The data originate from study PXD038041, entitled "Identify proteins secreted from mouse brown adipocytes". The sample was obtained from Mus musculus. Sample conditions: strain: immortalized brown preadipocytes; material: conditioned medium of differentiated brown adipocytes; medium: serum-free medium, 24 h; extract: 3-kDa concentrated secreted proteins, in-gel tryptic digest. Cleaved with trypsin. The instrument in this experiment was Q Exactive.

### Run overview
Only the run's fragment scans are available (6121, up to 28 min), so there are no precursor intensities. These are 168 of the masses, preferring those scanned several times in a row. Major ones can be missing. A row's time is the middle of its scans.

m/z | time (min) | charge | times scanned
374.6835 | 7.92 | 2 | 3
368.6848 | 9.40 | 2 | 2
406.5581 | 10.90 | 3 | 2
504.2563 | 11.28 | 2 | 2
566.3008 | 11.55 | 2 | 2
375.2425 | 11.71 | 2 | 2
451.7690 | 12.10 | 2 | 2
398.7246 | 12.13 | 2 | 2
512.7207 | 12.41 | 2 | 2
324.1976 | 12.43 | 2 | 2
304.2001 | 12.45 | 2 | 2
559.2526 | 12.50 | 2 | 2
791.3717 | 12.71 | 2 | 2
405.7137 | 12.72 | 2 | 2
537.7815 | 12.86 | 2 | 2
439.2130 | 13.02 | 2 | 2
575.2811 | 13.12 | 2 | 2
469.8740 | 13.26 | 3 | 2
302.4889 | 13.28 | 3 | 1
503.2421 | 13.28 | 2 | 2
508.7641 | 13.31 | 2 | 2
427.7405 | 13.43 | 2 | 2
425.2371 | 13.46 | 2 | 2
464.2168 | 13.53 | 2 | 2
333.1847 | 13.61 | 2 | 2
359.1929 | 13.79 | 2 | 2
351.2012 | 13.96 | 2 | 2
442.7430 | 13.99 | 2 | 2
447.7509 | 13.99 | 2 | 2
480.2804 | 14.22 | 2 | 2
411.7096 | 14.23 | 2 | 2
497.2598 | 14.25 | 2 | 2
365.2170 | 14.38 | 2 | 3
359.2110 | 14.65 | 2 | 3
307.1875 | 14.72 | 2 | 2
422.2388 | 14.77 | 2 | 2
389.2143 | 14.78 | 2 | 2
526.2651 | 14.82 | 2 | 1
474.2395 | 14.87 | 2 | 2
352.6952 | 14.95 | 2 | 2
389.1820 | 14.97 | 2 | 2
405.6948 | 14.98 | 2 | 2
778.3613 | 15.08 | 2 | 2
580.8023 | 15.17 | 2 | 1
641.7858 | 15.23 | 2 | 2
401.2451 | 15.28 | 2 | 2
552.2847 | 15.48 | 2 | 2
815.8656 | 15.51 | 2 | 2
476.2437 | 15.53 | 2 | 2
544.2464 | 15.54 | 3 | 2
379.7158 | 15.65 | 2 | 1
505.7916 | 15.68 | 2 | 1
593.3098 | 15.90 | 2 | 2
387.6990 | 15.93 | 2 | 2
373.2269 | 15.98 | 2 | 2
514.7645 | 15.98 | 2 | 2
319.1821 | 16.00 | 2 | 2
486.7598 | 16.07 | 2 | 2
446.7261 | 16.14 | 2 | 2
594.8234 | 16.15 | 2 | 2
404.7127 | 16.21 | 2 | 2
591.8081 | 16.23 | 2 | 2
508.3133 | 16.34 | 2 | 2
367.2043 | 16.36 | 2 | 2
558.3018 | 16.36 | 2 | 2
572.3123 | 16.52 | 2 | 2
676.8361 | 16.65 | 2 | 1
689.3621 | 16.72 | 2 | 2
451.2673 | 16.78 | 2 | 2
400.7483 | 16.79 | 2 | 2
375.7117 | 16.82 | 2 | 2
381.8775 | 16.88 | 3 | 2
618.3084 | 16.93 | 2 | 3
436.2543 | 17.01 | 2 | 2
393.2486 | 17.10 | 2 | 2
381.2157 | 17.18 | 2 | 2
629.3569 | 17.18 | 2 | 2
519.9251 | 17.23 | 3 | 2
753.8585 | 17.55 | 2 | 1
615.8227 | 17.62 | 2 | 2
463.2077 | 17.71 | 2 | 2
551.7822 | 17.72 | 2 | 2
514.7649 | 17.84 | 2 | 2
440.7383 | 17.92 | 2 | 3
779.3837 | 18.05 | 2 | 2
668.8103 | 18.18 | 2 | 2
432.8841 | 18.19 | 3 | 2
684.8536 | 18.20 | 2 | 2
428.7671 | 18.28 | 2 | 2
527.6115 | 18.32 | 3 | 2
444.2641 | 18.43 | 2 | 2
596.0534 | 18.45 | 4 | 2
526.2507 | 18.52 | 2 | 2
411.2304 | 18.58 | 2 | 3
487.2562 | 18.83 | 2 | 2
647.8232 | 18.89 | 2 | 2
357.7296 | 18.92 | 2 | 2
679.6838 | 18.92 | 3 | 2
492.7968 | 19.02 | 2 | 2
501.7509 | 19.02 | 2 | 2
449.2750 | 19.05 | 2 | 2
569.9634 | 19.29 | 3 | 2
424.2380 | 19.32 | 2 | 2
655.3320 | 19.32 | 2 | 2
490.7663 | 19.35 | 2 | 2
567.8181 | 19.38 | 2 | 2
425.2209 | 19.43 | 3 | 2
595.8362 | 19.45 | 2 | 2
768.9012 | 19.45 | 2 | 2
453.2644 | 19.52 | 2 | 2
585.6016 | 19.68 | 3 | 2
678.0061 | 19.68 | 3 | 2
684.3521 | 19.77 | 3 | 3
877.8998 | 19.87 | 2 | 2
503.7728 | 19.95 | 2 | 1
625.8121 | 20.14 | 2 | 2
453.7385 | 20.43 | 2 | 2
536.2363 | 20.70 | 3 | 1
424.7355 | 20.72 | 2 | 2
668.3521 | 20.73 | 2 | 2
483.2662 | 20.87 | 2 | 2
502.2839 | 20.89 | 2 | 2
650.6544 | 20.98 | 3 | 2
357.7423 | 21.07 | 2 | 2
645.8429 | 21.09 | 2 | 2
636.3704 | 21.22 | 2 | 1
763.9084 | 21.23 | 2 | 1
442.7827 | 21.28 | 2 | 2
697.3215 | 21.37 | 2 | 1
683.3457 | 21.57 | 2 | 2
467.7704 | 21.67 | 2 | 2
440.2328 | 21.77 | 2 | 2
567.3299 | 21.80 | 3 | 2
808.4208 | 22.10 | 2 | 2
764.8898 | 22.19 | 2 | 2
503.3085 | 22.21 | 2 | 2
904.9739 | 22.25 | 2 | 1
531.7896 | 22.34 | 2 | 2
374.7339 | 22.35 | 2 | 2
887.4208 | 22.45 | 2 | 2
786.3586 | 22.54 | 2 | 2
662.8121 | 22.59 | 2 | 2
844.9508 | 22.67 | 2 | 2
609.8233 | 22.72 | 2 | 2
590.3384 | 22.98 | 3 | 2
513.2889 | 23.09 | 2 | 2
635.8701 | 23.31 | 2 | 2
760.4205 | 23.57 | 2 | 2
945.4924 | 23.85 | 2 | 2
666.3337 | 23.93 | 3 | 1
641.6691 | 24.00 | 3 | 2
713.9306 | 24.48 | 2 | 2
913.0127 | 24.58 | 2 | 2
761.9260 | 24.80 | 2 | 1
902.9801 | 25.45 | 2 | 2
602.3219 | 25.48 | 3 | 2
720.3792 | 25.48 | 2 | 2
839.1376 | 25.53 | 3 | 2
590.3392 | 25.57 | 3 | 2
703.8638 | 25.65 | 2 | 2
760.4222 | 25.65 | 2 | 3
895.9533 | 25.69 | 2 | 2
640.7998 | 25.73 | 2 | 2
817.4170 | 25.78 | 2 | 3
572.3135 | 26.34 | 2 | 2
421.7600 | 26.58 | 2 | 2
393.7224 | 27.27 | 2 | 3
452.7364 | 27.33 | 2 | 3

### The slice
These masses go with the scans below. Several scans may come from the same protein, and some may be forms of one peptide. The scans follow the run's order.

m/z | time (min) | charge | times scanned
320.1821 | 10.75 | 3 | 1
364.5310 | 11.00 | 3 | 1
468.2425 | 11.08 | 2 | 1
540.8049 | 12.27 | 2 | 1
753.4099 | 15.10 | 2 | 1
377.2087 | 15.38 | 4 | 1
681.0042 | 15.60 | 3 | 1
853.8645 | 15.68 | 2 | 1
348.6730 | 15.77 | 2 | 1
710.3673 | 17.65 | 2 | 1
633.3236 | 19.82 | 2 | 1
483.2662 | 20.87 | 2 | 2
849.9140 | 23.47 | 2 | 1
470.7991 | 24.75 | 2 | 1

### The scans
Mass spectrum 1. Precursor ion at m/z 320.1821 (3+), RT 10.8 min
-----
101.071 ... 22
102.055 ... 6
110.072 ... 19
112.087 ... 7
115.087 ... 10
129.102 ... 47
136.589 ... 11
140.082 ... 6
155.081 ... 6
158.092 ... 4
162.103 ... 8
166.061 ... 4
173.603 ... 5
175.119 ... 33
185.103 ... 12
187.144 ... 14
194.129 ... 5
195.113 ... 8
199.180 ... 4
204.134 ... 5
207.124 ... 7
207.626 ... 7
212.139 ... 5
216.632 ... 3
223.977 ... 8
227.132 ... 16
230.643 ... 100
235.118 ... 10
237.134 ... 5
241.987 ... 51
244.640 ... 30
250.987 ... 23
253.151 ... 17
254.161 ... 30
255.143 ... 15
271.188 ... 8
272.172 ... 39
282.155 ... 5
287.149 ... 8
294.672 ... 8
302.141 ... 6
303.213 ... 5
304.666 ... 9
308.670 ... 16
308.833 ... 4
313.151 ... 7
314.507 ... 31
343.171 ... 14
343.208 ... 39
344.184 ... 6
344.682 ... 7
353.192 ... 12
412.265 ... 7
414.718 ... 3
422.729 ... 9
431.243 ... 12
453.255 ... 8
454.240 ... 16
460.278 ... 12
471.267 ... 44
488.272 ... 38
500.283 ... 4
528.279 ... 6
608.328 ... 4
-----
What it could be:
1. PRPHQAPR: 0.90
Peak annotations:
175.119: y1
272.172: y2
136.589: y2^2
343.208: y3
471.267: y4
608.328: y5
304.666: y5^2
353.192: y6^2
431.243: y7^2
254.161: b2
488.272: b4
244.640: b4^2
308.670: b5^2
344.184: b6^2
158.092: y1-NH3
255.143: y2-NH3
453.255: y4-H2O
454.240: y4-NH3
344.682: y6-NH3^2
422.729: y7-NH3^2
237.134: b2-NH3
460.278: a4
314.507: precursor-NH3^3
207.124: int(PH-CO)
235.118: int(PH)
101.071: imm(Q)
110.072: imm(H)
112.087: imm(R-NH3)

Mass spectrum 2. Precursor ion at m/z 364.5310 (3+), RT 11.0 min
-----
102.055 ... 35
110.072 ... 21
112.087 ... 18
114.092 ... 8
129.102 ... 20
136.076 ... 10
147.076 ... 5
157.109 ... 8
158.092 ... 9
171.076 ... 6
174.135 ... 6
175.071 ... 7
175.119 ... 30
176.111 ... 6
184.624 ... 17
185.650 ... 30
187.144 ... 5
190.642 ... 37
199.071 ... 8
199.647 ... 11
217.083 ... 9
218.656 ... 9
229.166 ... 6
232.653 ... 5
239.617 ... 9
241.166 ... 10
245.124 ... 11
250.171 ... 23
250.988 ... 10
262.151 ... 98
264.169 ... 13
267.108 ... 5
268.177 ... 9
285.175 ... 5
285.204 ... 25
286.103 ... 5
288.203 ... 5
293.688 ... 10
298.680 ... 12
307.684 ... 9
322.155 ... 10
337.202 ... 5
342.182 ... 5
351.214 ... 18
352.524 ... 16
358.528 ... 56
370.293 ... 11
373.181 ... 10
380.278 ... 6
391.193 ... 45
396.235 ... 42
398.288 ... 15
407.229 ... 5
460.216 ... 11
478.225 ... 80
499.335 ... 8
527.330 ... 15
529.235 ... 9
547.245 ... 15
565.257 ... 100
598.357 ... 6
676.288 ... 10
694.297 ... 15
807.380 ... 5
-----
What it could be:
1. RKLESSESR: 0.99
Peak annotations:
175.119: y1
262.151: y2
391.193: y3
478.225: y4
239.617: y4^2
565.257: y5
694.297: y6
807.380: y7
285.204: b2
398.288: b3
199.647: b3^2
527.330: b4
264.169: b4^2
307.684: b5^2
157.109: y1-H2O
158.092: y1-NH3
245.124: y2-NH3
373.181: y3-H2O
460.216: y4-H2O
547.245: y5-H2O
676.288: y6-H2O
268.177: b2-NH3
380.278: b3-H2O
190.642: b3-H2O^2
298.680: b5-H2O^2
370.293: a3
499.335: a4
358.528: precursor-H2O^3
147.076: int(SS-CO)
175.071: int(SS)
199.071: int(ES-H2O)
217.083: int(ES)
102.055: imm(E)
112.087: imm(R-NH3)

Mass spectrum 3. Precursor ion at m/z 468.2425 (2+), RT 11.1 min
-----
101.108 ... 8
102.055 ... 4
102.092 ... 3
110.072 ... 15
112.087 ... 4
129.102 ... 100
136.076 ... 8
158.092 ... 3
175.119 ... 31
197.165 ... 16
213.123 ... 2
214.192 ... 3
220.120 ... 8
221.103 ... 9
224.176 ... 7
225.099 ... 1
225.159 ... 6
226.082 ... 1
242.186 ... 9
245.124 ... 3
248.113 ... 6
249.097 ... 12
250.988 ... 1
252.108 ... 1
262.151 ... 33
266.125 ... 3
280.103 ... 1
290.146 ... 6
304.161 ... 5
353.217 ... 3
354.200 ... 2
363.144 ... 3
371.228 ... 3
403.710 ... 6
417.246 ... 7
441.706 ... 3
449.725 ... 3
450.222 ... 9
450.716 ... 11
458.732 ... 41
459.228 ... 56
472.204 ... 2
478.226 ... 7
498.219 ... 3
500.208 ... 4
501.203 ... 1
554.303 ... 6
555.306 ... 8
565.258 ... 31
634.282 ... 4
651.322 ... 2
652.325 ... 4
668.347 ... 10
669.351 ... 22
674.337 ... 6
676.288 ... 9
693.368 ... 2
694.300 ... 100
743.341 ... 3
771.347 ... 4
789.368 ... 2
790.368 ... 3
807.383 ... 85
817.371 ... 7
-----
Compared with scan 2, the neutral mass is about 156.10 Da lighter. Recurring here: that scan's y1, y2, y4, y5, y6 and y7. Shifted by that mass: that scan's b3 to 242.186 (b2 here), b4 to 371.228 (b3 here).
What it could be:
1. KLESSESR: 0.99
Peak annotations:
175.119: y1
262.151: y2
478.226: y4
565.258: y5
694.300: y6
807.383: y7
242.186: b2
371.228: b3
674.337: b6
158.092: y1-NH3
245.124: y2-NH3
676.288: y6-H2O
789.368: y7-H2O
224.176: b2-H2O
225.159: b2-NH3
353.217: b3-H2O
354.200: b3-NH3
101.108: a1
214.192: a2
102.055: imm(E)
112.087: imm(R-NH3)

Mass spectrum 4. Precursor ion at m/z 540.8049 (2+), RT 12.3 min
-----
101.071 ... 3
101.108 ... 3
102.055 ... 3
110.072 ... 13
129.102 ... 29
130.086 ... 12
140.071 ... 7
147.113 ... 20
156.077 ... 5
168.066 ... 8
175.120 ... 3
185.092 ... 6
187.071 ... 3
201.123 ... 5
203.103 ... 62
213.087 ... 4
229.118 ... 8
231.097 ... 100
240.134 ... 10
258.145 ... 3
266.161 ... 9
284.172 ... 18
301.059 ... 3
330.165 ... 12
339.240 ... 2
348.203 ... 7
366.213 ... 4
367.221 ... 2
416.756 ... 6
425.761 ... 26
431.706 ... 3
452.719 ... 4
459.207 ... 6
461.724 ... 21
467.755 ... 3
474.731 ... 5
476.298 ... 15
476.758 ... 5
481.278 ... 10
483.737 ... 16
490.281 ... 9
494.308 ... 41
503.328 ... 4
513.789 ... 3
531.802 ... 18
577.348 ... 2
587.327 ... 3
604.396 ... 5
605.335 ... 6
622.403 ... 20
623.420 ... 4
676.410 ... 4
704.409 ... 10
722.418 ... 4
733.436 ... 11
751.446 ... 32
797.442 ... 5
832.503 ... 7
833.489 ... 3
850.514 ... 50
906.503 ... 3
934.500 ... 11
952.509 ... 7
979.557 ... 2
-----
What it could be:
1. TEVEKPLHK: 0.99
Peak annotations:
147.113: y1
284.172: y2
494.308: y4
622.403: y5
751.446: y6
850.514: y7
425.761: y7^2
979.557: y8
490.281: y8^2
231.097: b2
330.165: b3
459.207: b4
797.442: b7
934.500: b8
467.755: b8^2
129.102: y1-H2O
130.086: y1-NH3
266.161: y2-H2O
476.298: y4-H2O
733.436: y6-H2O
367.221: y6-H2O^2
832.503: y7-H2O
833.489: y7-NH3
416.756: y7-H2O^2
481.278: y8-H2O^2
213.087: b2-H2O
203.103: a2
906.503: a8
531.802: precursor-H2O^2
201.123: int(EV-CO)
229.118: int(EV)
240.134: int(EK-H2O)
258.145: int(EK)
339.240: int(KPL)
348.203: int(PLH)
101.108: imm(K)
102.055: imm(E)
110.072: imm(H)

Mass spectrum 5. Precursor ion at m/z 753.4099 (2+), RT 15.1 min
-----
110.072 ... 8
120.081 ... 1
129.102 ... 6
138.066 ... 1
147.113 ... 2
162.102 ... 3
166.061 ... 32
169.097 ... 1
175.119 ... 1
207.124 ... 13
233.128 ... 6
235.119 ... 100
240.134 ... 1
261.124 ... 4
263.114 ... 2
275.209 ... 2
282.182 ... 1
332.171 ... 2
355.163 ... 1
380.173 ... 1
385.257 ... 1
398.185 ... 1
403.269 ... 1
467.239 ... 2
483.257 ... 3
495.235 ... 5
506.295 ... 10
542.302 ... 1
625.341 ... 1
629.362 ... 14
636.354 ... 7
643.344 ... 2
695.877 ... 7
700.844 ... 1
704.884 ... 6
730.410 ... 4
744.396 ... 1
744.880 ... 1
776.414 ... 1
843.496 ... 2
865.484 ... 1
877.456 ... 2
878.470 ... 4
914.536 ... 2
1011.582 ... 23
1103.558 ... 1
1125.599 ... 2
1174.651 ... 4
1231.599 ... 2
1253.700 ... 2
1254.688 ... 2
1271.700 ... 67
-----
What it could be:
1. PHPYPALTPEQKK: 0.99
Peak annotations:
147.113: y1
275.209: y2
403.269: y3
629.362: y5
730.410: y6
843.496: y7
914.536: y8
1011.582: y9
506.295: y9^2
1174.651: y10
1271.700: y11
636.354: y11^2
704.884: y12^2
235.119: b2
332.171: b3
495.235: b4
776.414: b7
877.456: b8
1103.558: b10
1231.599: b11
129.102: y1-H2O
385.257: y3-H2O
1253.700: y11-H2O
1254.688: y11-NH3
695.877: y12-H2O^2
207.124: a2
467.239: a4
744.396: precursor-H2O^2
169.097: int(PA)
233.128: int(PY-CO)
261.124: int(PY)
282.182: int(PAL)
355.163: int(PEQ)
398.185: int(HPY)
483.257: int(PEQK)
542.302: int(PYPAL)
643.344: int(PYPALT)
110.072: imm(H)

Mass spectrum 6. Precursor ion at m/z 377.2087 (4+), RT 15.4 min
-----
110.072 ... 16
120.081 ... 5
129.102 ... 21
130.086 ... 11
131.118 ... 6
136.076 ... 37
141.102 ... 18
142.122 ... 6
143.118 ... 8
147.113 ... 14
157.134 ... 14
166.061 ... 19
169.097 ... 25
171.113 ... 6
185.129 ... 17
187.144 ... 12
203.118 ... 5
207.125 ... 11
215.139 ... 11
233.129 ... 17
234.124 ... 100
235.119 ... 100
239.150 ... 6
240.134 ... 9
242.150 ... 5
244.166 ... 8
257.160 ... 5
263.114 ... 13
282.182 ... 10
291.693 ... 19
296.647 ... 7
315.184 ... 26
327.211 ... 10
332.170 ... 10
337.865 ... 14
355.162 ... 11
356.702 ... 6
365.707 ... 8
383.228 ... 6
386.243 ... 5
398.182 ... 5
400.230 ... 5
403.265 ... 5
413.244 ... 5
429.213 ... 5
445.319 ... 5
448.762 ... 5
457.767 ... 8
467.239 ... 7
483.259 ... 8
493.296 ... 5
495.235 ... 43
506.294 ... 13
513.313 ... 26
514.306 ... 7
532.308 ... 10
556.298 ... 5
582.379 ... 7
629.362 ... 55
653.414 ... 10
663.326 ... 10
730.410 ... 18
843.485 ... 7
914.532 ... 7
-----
The same neutral mass as scan 5, at another charge and at about the same time. Shared peaks include that scan's b4, y1, y3, y5, y6, y7, y8 and y9^2.
What it could be:
1. PHPYPALTPEQKK: 0.99
Peak annotations:
147.113: y1
403.265: y3
532.308: y4
629.362: y5
315.184: y5^2
730.410: y6
365.707: y6^2
843.485: y7
914.532: y8
457.767: y8^2
506.294: y9^2
337.865: y9^3
235.119: b2
332.170: b3
495.235: b4
296.647: b5^2
663.326: b6
129.102: y1-H2O
130.086: y1-NH3
386.243: y3-NH3
356.702: y6-H2O^2
413.244: y7-H2O^2
448.762: y8-H2O^2
207.125: a2
467.239: a4
141.102: int(PA-CO)
157.134: int(AL-CO)
169.097: int(PA)
185.129: int(AL)
187.144: int(LT-CO)
215.139: int(LT)
257.160: int(QK)
282.182: int(PAL)
355.162: int(PEQ)
383.228: int(PALT)
398.182: int(HPY)
429.213: int(PYPA)
483.259: int(PEQK)
110.072: imm(H)
136.076: imm(Y)

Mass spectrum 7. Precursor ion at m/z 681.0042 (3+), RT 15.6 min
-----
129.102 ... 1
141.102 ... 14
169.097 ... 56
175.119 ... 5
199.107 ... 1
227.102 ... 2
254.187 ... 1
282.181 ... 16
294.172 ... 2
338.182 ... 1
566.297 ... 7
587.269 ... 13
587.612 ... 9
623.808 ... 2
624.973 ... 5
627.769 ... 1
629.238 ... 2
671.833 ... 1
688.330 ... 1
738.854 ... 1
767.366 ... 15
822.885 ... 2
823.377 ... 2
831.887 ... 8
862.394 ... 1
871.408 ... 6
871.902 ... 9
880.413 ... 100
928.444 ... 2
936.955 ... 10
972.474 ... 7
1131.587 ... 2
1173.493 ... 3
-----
What it could be: not identified

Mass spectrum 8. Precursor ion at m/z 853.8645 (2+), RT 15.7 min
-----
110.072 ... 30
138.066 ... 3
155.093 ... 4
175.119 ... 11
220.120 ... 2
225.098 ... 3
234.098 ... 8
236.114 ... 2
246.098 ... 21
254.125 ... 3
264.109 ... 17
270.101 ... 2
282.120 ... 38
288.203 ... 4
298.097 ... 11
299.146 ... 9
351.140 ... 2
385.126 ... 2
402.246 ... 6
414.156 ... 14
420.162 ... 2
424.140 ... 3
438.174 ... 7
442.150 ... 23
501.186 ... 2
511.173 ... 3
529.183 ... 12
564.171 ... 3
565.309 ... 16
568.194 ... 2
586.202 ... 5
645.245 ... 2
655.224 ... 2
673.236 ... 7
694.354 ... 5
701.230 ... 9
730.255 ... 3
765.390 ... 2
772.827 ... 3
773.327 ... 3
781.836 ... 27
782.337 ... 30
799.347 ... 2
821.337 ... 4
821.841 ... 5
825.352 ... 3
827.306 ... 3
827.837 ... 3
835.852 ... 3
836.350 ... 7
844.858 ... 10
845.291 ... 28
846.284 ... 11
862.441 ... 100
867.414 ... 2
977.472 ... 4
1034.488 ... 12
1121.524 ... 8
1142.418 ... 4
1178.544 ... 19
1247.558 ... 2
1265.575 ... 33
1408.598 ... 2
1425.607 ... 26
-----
What it could be:
1. GSHC(+57.02)SGSGDPAEYNLR: 0.99
Peak annotations:
175.119: y1
288.203: y2
402.246: y3
565.309: y4
694.354: y5
765.390: y6
862.441: y7
977.472: y8
1034.488: y9
1121.524: y10
1178.544: y11
1265.575: y12
1425.607: y13
781.836: y14^2
825.352: y15^2
282.120: b3
442.150: b4
529.183: b5
586.202: b6
673.236: b7
730.255: b8
845.291: b9
1142.418: b12
1247.558: y12-H2O
772.827: y14-H2O^2
773.327: y14-NH3^2
264.109: b3-H2O
424.140: b4-H2O
511.173: b5-H2O
568.194: b6-H2O
655.224: b7-H2O
254.125: a3
414.156: a4
501.186: a5
645.245: a7
844.858: precursor-H2O^2
225.098: int(SH)
270.101: int(HC(+57.02)-CO)
298.097: int(HC(+57.02))
385.126: int(SHC(+57.02))
110.072: imm(H)
782.337: y14^2 13C

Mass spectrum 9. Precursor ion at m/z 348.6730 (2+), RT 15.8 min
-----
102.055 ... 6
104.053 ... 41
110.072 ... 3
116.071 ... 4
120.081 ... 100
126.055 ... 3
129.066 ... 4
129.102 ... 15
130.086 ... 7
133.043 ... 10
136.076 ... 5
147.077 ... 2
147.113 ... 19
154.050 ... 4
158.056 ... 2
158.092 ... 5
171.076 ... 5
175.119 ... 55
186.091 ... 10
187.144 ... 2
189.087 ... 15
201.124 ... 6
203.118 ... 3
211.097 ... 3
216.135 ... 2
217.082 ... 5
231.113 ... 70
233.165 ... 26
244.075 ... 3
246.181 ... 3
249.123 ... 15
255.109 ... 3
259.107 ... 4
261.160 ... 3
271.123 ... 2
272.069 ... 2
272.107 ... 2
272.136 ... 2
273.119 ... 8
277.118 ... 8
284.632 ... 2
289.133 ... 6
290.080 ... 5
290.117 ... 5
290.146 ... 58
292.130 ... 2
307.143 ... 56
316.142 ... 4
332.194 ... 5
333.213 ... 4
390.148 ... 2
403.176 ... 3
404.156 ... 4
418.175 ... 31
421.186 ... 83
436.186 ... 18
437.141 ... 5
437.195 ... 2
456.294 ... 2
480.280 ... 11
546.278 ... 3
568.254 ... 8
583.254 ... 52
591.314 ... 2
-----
What it could be: unidentified

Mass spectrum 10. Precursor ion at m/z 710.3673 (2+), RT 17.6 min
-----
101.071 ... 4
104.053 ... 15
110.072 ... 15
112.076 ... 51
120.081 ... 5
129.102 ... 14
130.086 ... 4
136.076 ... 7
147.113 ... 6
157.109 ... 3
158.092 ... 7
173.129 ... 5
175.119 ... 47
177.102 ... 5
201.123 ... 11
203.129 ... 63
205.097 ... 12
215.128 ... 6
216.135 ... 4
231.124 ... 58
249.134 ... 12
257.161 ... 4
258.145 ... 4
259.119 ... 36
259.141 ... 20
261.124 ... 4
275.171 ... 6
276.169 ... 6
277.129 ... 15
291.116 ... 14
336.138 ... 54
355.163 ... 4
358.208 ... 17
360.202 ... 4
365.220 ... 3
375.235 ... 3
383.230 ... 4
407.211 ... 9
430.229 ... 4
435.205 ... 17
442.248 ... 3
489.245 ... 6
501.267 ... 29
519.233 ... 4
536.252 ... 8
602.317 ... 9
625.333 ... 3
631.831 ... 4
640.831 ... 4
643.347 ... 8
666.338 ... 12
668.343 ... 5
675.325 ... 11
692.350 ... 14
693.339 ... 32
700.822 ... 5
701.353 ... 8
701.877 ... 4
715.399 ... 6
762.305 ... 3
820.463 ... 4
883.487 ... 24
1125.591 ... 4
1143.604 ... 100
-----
What it could be:
1. (+42.01)-PHPYPALTPEQK: 0.99
Peak annotations:
147.113: y1
275.171: y2
501.267: y4
602.317: y5
715.399: y6
883.487: y8
442.248: y8^2
1143.604: y10
640.831: y11^2
277.129: b2
129.102: y1-H2O
130.086: y1-NH3
257.161: y2-H2O
258.145: y2-NH3
1125.591: y10-H2O
631.831: y11-H2O^2
259.119: b2-H2O
519.233: b4-H2O
112.076: a1
249.134: a2
261.124: int(PY)
355.163: int(PEQ)
383.230: int(PALT)
643.347: int(PYPALT)
101.071: imm(Q)
110.072: imm(H)
136.076: imm(Y)

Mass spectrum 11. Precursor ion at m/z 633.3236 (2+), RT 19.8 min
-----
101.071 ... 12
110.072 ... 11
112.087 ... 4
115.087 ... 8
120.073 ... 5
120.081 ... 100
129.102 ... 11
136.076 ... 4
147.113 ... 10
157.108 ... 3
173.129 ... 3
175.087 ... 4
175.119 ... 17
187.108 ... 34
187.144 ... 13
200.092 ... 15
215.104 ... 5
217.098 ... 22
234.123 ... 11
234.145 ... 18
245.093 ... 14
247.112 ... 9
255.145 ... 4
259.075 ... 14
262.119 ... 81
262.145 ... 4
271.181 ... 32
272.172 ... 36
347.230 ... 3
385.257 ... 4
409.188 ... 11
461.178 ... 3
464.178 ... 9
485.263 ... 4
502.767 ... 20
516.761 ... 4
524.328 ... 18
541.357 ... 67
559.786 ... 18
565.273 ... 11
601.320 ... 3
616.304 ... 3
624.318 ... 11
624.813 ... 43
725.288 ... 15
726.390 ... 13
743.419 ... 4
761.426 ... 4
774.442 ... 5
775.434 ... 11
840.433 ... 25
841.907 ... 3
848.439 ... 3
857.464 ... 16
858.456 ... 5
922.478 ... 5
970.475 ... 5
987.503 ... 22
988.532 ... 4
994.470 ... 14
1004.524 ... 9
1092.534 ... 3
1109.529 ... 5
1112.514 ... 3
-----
What it could be:
1. FNFNSDLRPR: 0.99
Peak annotations:
175.119: y1
272.172: y2
541.357: y4
743.419: y6
857.464: y7
1004.524: y8
502.767: y8^2
559.786: y9^2
262.119: b2
409.188: b3
725.288: b6
994.470: b8
157.108: y1-H2O
255.145: y2-NH3
524.328: y4-NH3
726.390: y6-NH3
840.433: y7-NH3
987.503: y8-NH3
245.093: b2-NH3
234.123: a2
624.318: precursor-H2O^2
624.813: precursor-NH3^2
464.178: int(FNSD)
112.087: imm(R-NH3)
120.081: imm(F)

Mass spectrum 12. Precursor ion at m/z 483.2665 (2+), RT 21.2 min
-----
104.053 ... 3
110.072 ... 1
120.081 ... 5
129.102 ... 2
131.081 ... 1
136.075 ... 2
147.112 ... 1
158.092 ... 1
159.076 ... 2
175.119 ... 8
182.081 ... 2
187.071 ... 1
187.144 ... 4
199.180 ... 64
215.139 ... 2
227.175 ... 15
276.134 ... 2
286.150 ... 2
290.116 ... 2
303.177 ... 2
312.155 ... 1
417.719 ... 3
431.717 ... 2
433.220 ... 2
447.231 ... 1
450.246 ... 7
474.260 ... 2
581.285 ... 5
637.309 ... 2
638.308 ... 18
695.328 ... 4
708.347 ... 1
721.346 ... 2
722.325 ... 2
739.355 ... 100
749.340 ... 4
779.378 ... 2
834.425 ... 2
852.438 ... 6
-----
What it could be: unidentified

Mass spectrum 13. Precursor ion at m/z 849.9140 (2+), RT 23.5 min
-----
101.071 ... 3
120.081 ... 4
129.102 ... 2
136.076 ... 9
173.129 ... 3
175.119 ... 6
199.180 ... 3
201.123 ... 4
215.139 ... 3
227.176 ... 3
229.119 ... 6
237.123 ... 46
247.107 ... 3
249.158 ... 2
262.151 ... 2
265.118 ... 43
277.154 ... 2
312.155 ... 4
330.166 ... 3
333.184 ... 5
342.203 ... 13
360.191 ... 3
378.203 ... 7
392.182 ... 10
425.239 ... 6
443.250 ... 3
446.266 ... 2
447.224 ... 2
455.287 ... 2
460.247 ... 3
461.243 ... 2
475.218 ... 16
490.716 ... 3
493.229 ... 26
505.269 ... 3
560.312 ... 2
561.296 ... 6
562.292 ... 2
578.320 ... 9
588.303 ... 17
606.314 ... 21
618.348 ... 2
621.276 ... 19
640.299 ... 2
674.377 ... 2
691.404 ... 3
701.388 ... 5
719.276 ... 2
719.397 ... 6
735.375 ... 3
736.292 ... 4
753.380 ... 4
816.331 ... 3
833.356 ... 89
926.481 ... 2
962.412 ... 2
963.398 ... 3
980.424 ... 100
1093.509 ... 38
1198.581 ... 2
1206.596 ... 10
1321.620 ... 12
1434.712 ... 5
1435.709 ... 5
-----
What it could be:
1. TYLDLIFPDC(+57.02)QASR: 0.99
Peak annotations:
175.119: y1
262.151: y2
461.243: y4
621.276: y5
833.356: y7
980.424: y8
490.716: y8^2
1093.509: y9
1206.596: y10
1321.620: y11
1434.712: y12
265.118: b2
378.203: b3
493.229: b4
606.314: b5
719.397: b6
719.276: y6-NH3
816.331: y7-NH3
962.412: y8-H2O
963.398: y8-NH3
247.107: b2-H2O
360.191: b3-H2O
475.218: b4-H2O
588.303: b5-H2O
701.388: b6-H2O
237.123: a2
578.320: a5
691.404: a6
199.180: int(LI-CO)
201.123: int(LD-CO)
227.176: int(LI)
229.119: int(LD)
249.158: int(YL-CO)
277.154: int(YL)
342.203: int(LDL)
392.182: int(YLD)
455.287: int(LDLI)
505.269: int(YLDL)
101.071: imm(Q)
120.081: imm(F)
136.076: imm(Y)
1435.709: y12 13C

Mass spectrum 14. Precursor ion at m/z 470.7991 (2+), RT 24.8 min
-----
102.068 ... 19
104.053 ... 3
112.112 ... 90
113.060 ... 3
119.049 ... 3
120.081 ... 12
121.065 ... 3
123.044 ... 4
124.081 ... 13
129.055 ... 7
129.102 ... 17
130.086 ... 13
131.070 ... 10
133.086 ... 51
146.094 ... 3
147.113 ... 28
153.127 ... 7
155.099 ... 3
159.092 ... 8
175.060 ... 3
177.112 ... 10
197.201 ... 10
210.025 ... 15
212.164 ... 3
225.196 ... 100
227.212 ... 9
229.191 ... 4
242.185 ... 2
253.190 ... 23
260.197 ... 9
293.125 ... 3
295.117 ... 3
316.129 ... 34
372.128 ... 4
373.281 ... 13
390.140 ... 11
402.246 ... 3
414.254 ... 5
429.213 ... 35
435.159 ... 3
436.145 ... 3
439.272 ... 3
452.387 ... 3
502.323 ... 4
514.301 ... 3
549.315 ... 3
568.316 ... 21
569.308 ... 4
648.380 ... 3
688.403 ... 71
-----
What it could be: no confident match

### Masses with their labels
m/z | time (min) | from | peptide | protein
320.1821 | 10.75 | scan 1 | PRPHQAPR | -
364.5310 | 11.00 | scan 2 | RKLESSESR | Lmna
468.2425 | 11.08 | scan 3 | KLESSESR | Lmna
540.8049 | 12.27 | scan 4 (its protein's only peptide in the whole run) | TEVEKPLHK | Dxo (rests on one peptide)
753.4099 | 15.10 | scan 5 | PHPYPALTPEQKK | Aldoa
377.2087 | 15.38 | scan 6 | PHPYPALTPEQKK | Aldoa
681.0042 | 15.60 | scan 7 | unlabelled | -
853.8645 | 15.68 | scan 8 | GSHC(+57.02)SGSGDPAEYNLR | Lmna
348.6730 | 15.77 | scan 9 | unlabelled | -
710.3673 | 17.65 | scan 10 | (+42.01)-PHPYPALTPEQK | Aldoa
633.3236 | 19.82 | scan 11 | FNFNSDLRPR | Tcn2
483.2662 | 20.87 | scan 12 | unlabelled | -
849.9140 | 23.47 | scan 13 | TYLDLIFPDC(+57.02)QASR | Tcn2
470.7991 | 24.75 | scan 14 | unlabelled | -

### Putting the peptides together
- Scans 2, 3 and 8: 3 peptides of Prelamin-A/C (Lmna, P48678). These scans cover residues 419-427 and 569-584 of its 665 residues.
- Scans 5, 6 and 10: 2 peptides of Fructose-bisphosphate aldolase A (Aldoa, P05064). These scans cover residues 2-14 of its 364 residues.
- Scans 11 and 13: 2 peptides of Transcobalamin-2 (Tcn2, O88968). These scans cover residues 212-221 and 303-316 of its 430 residues.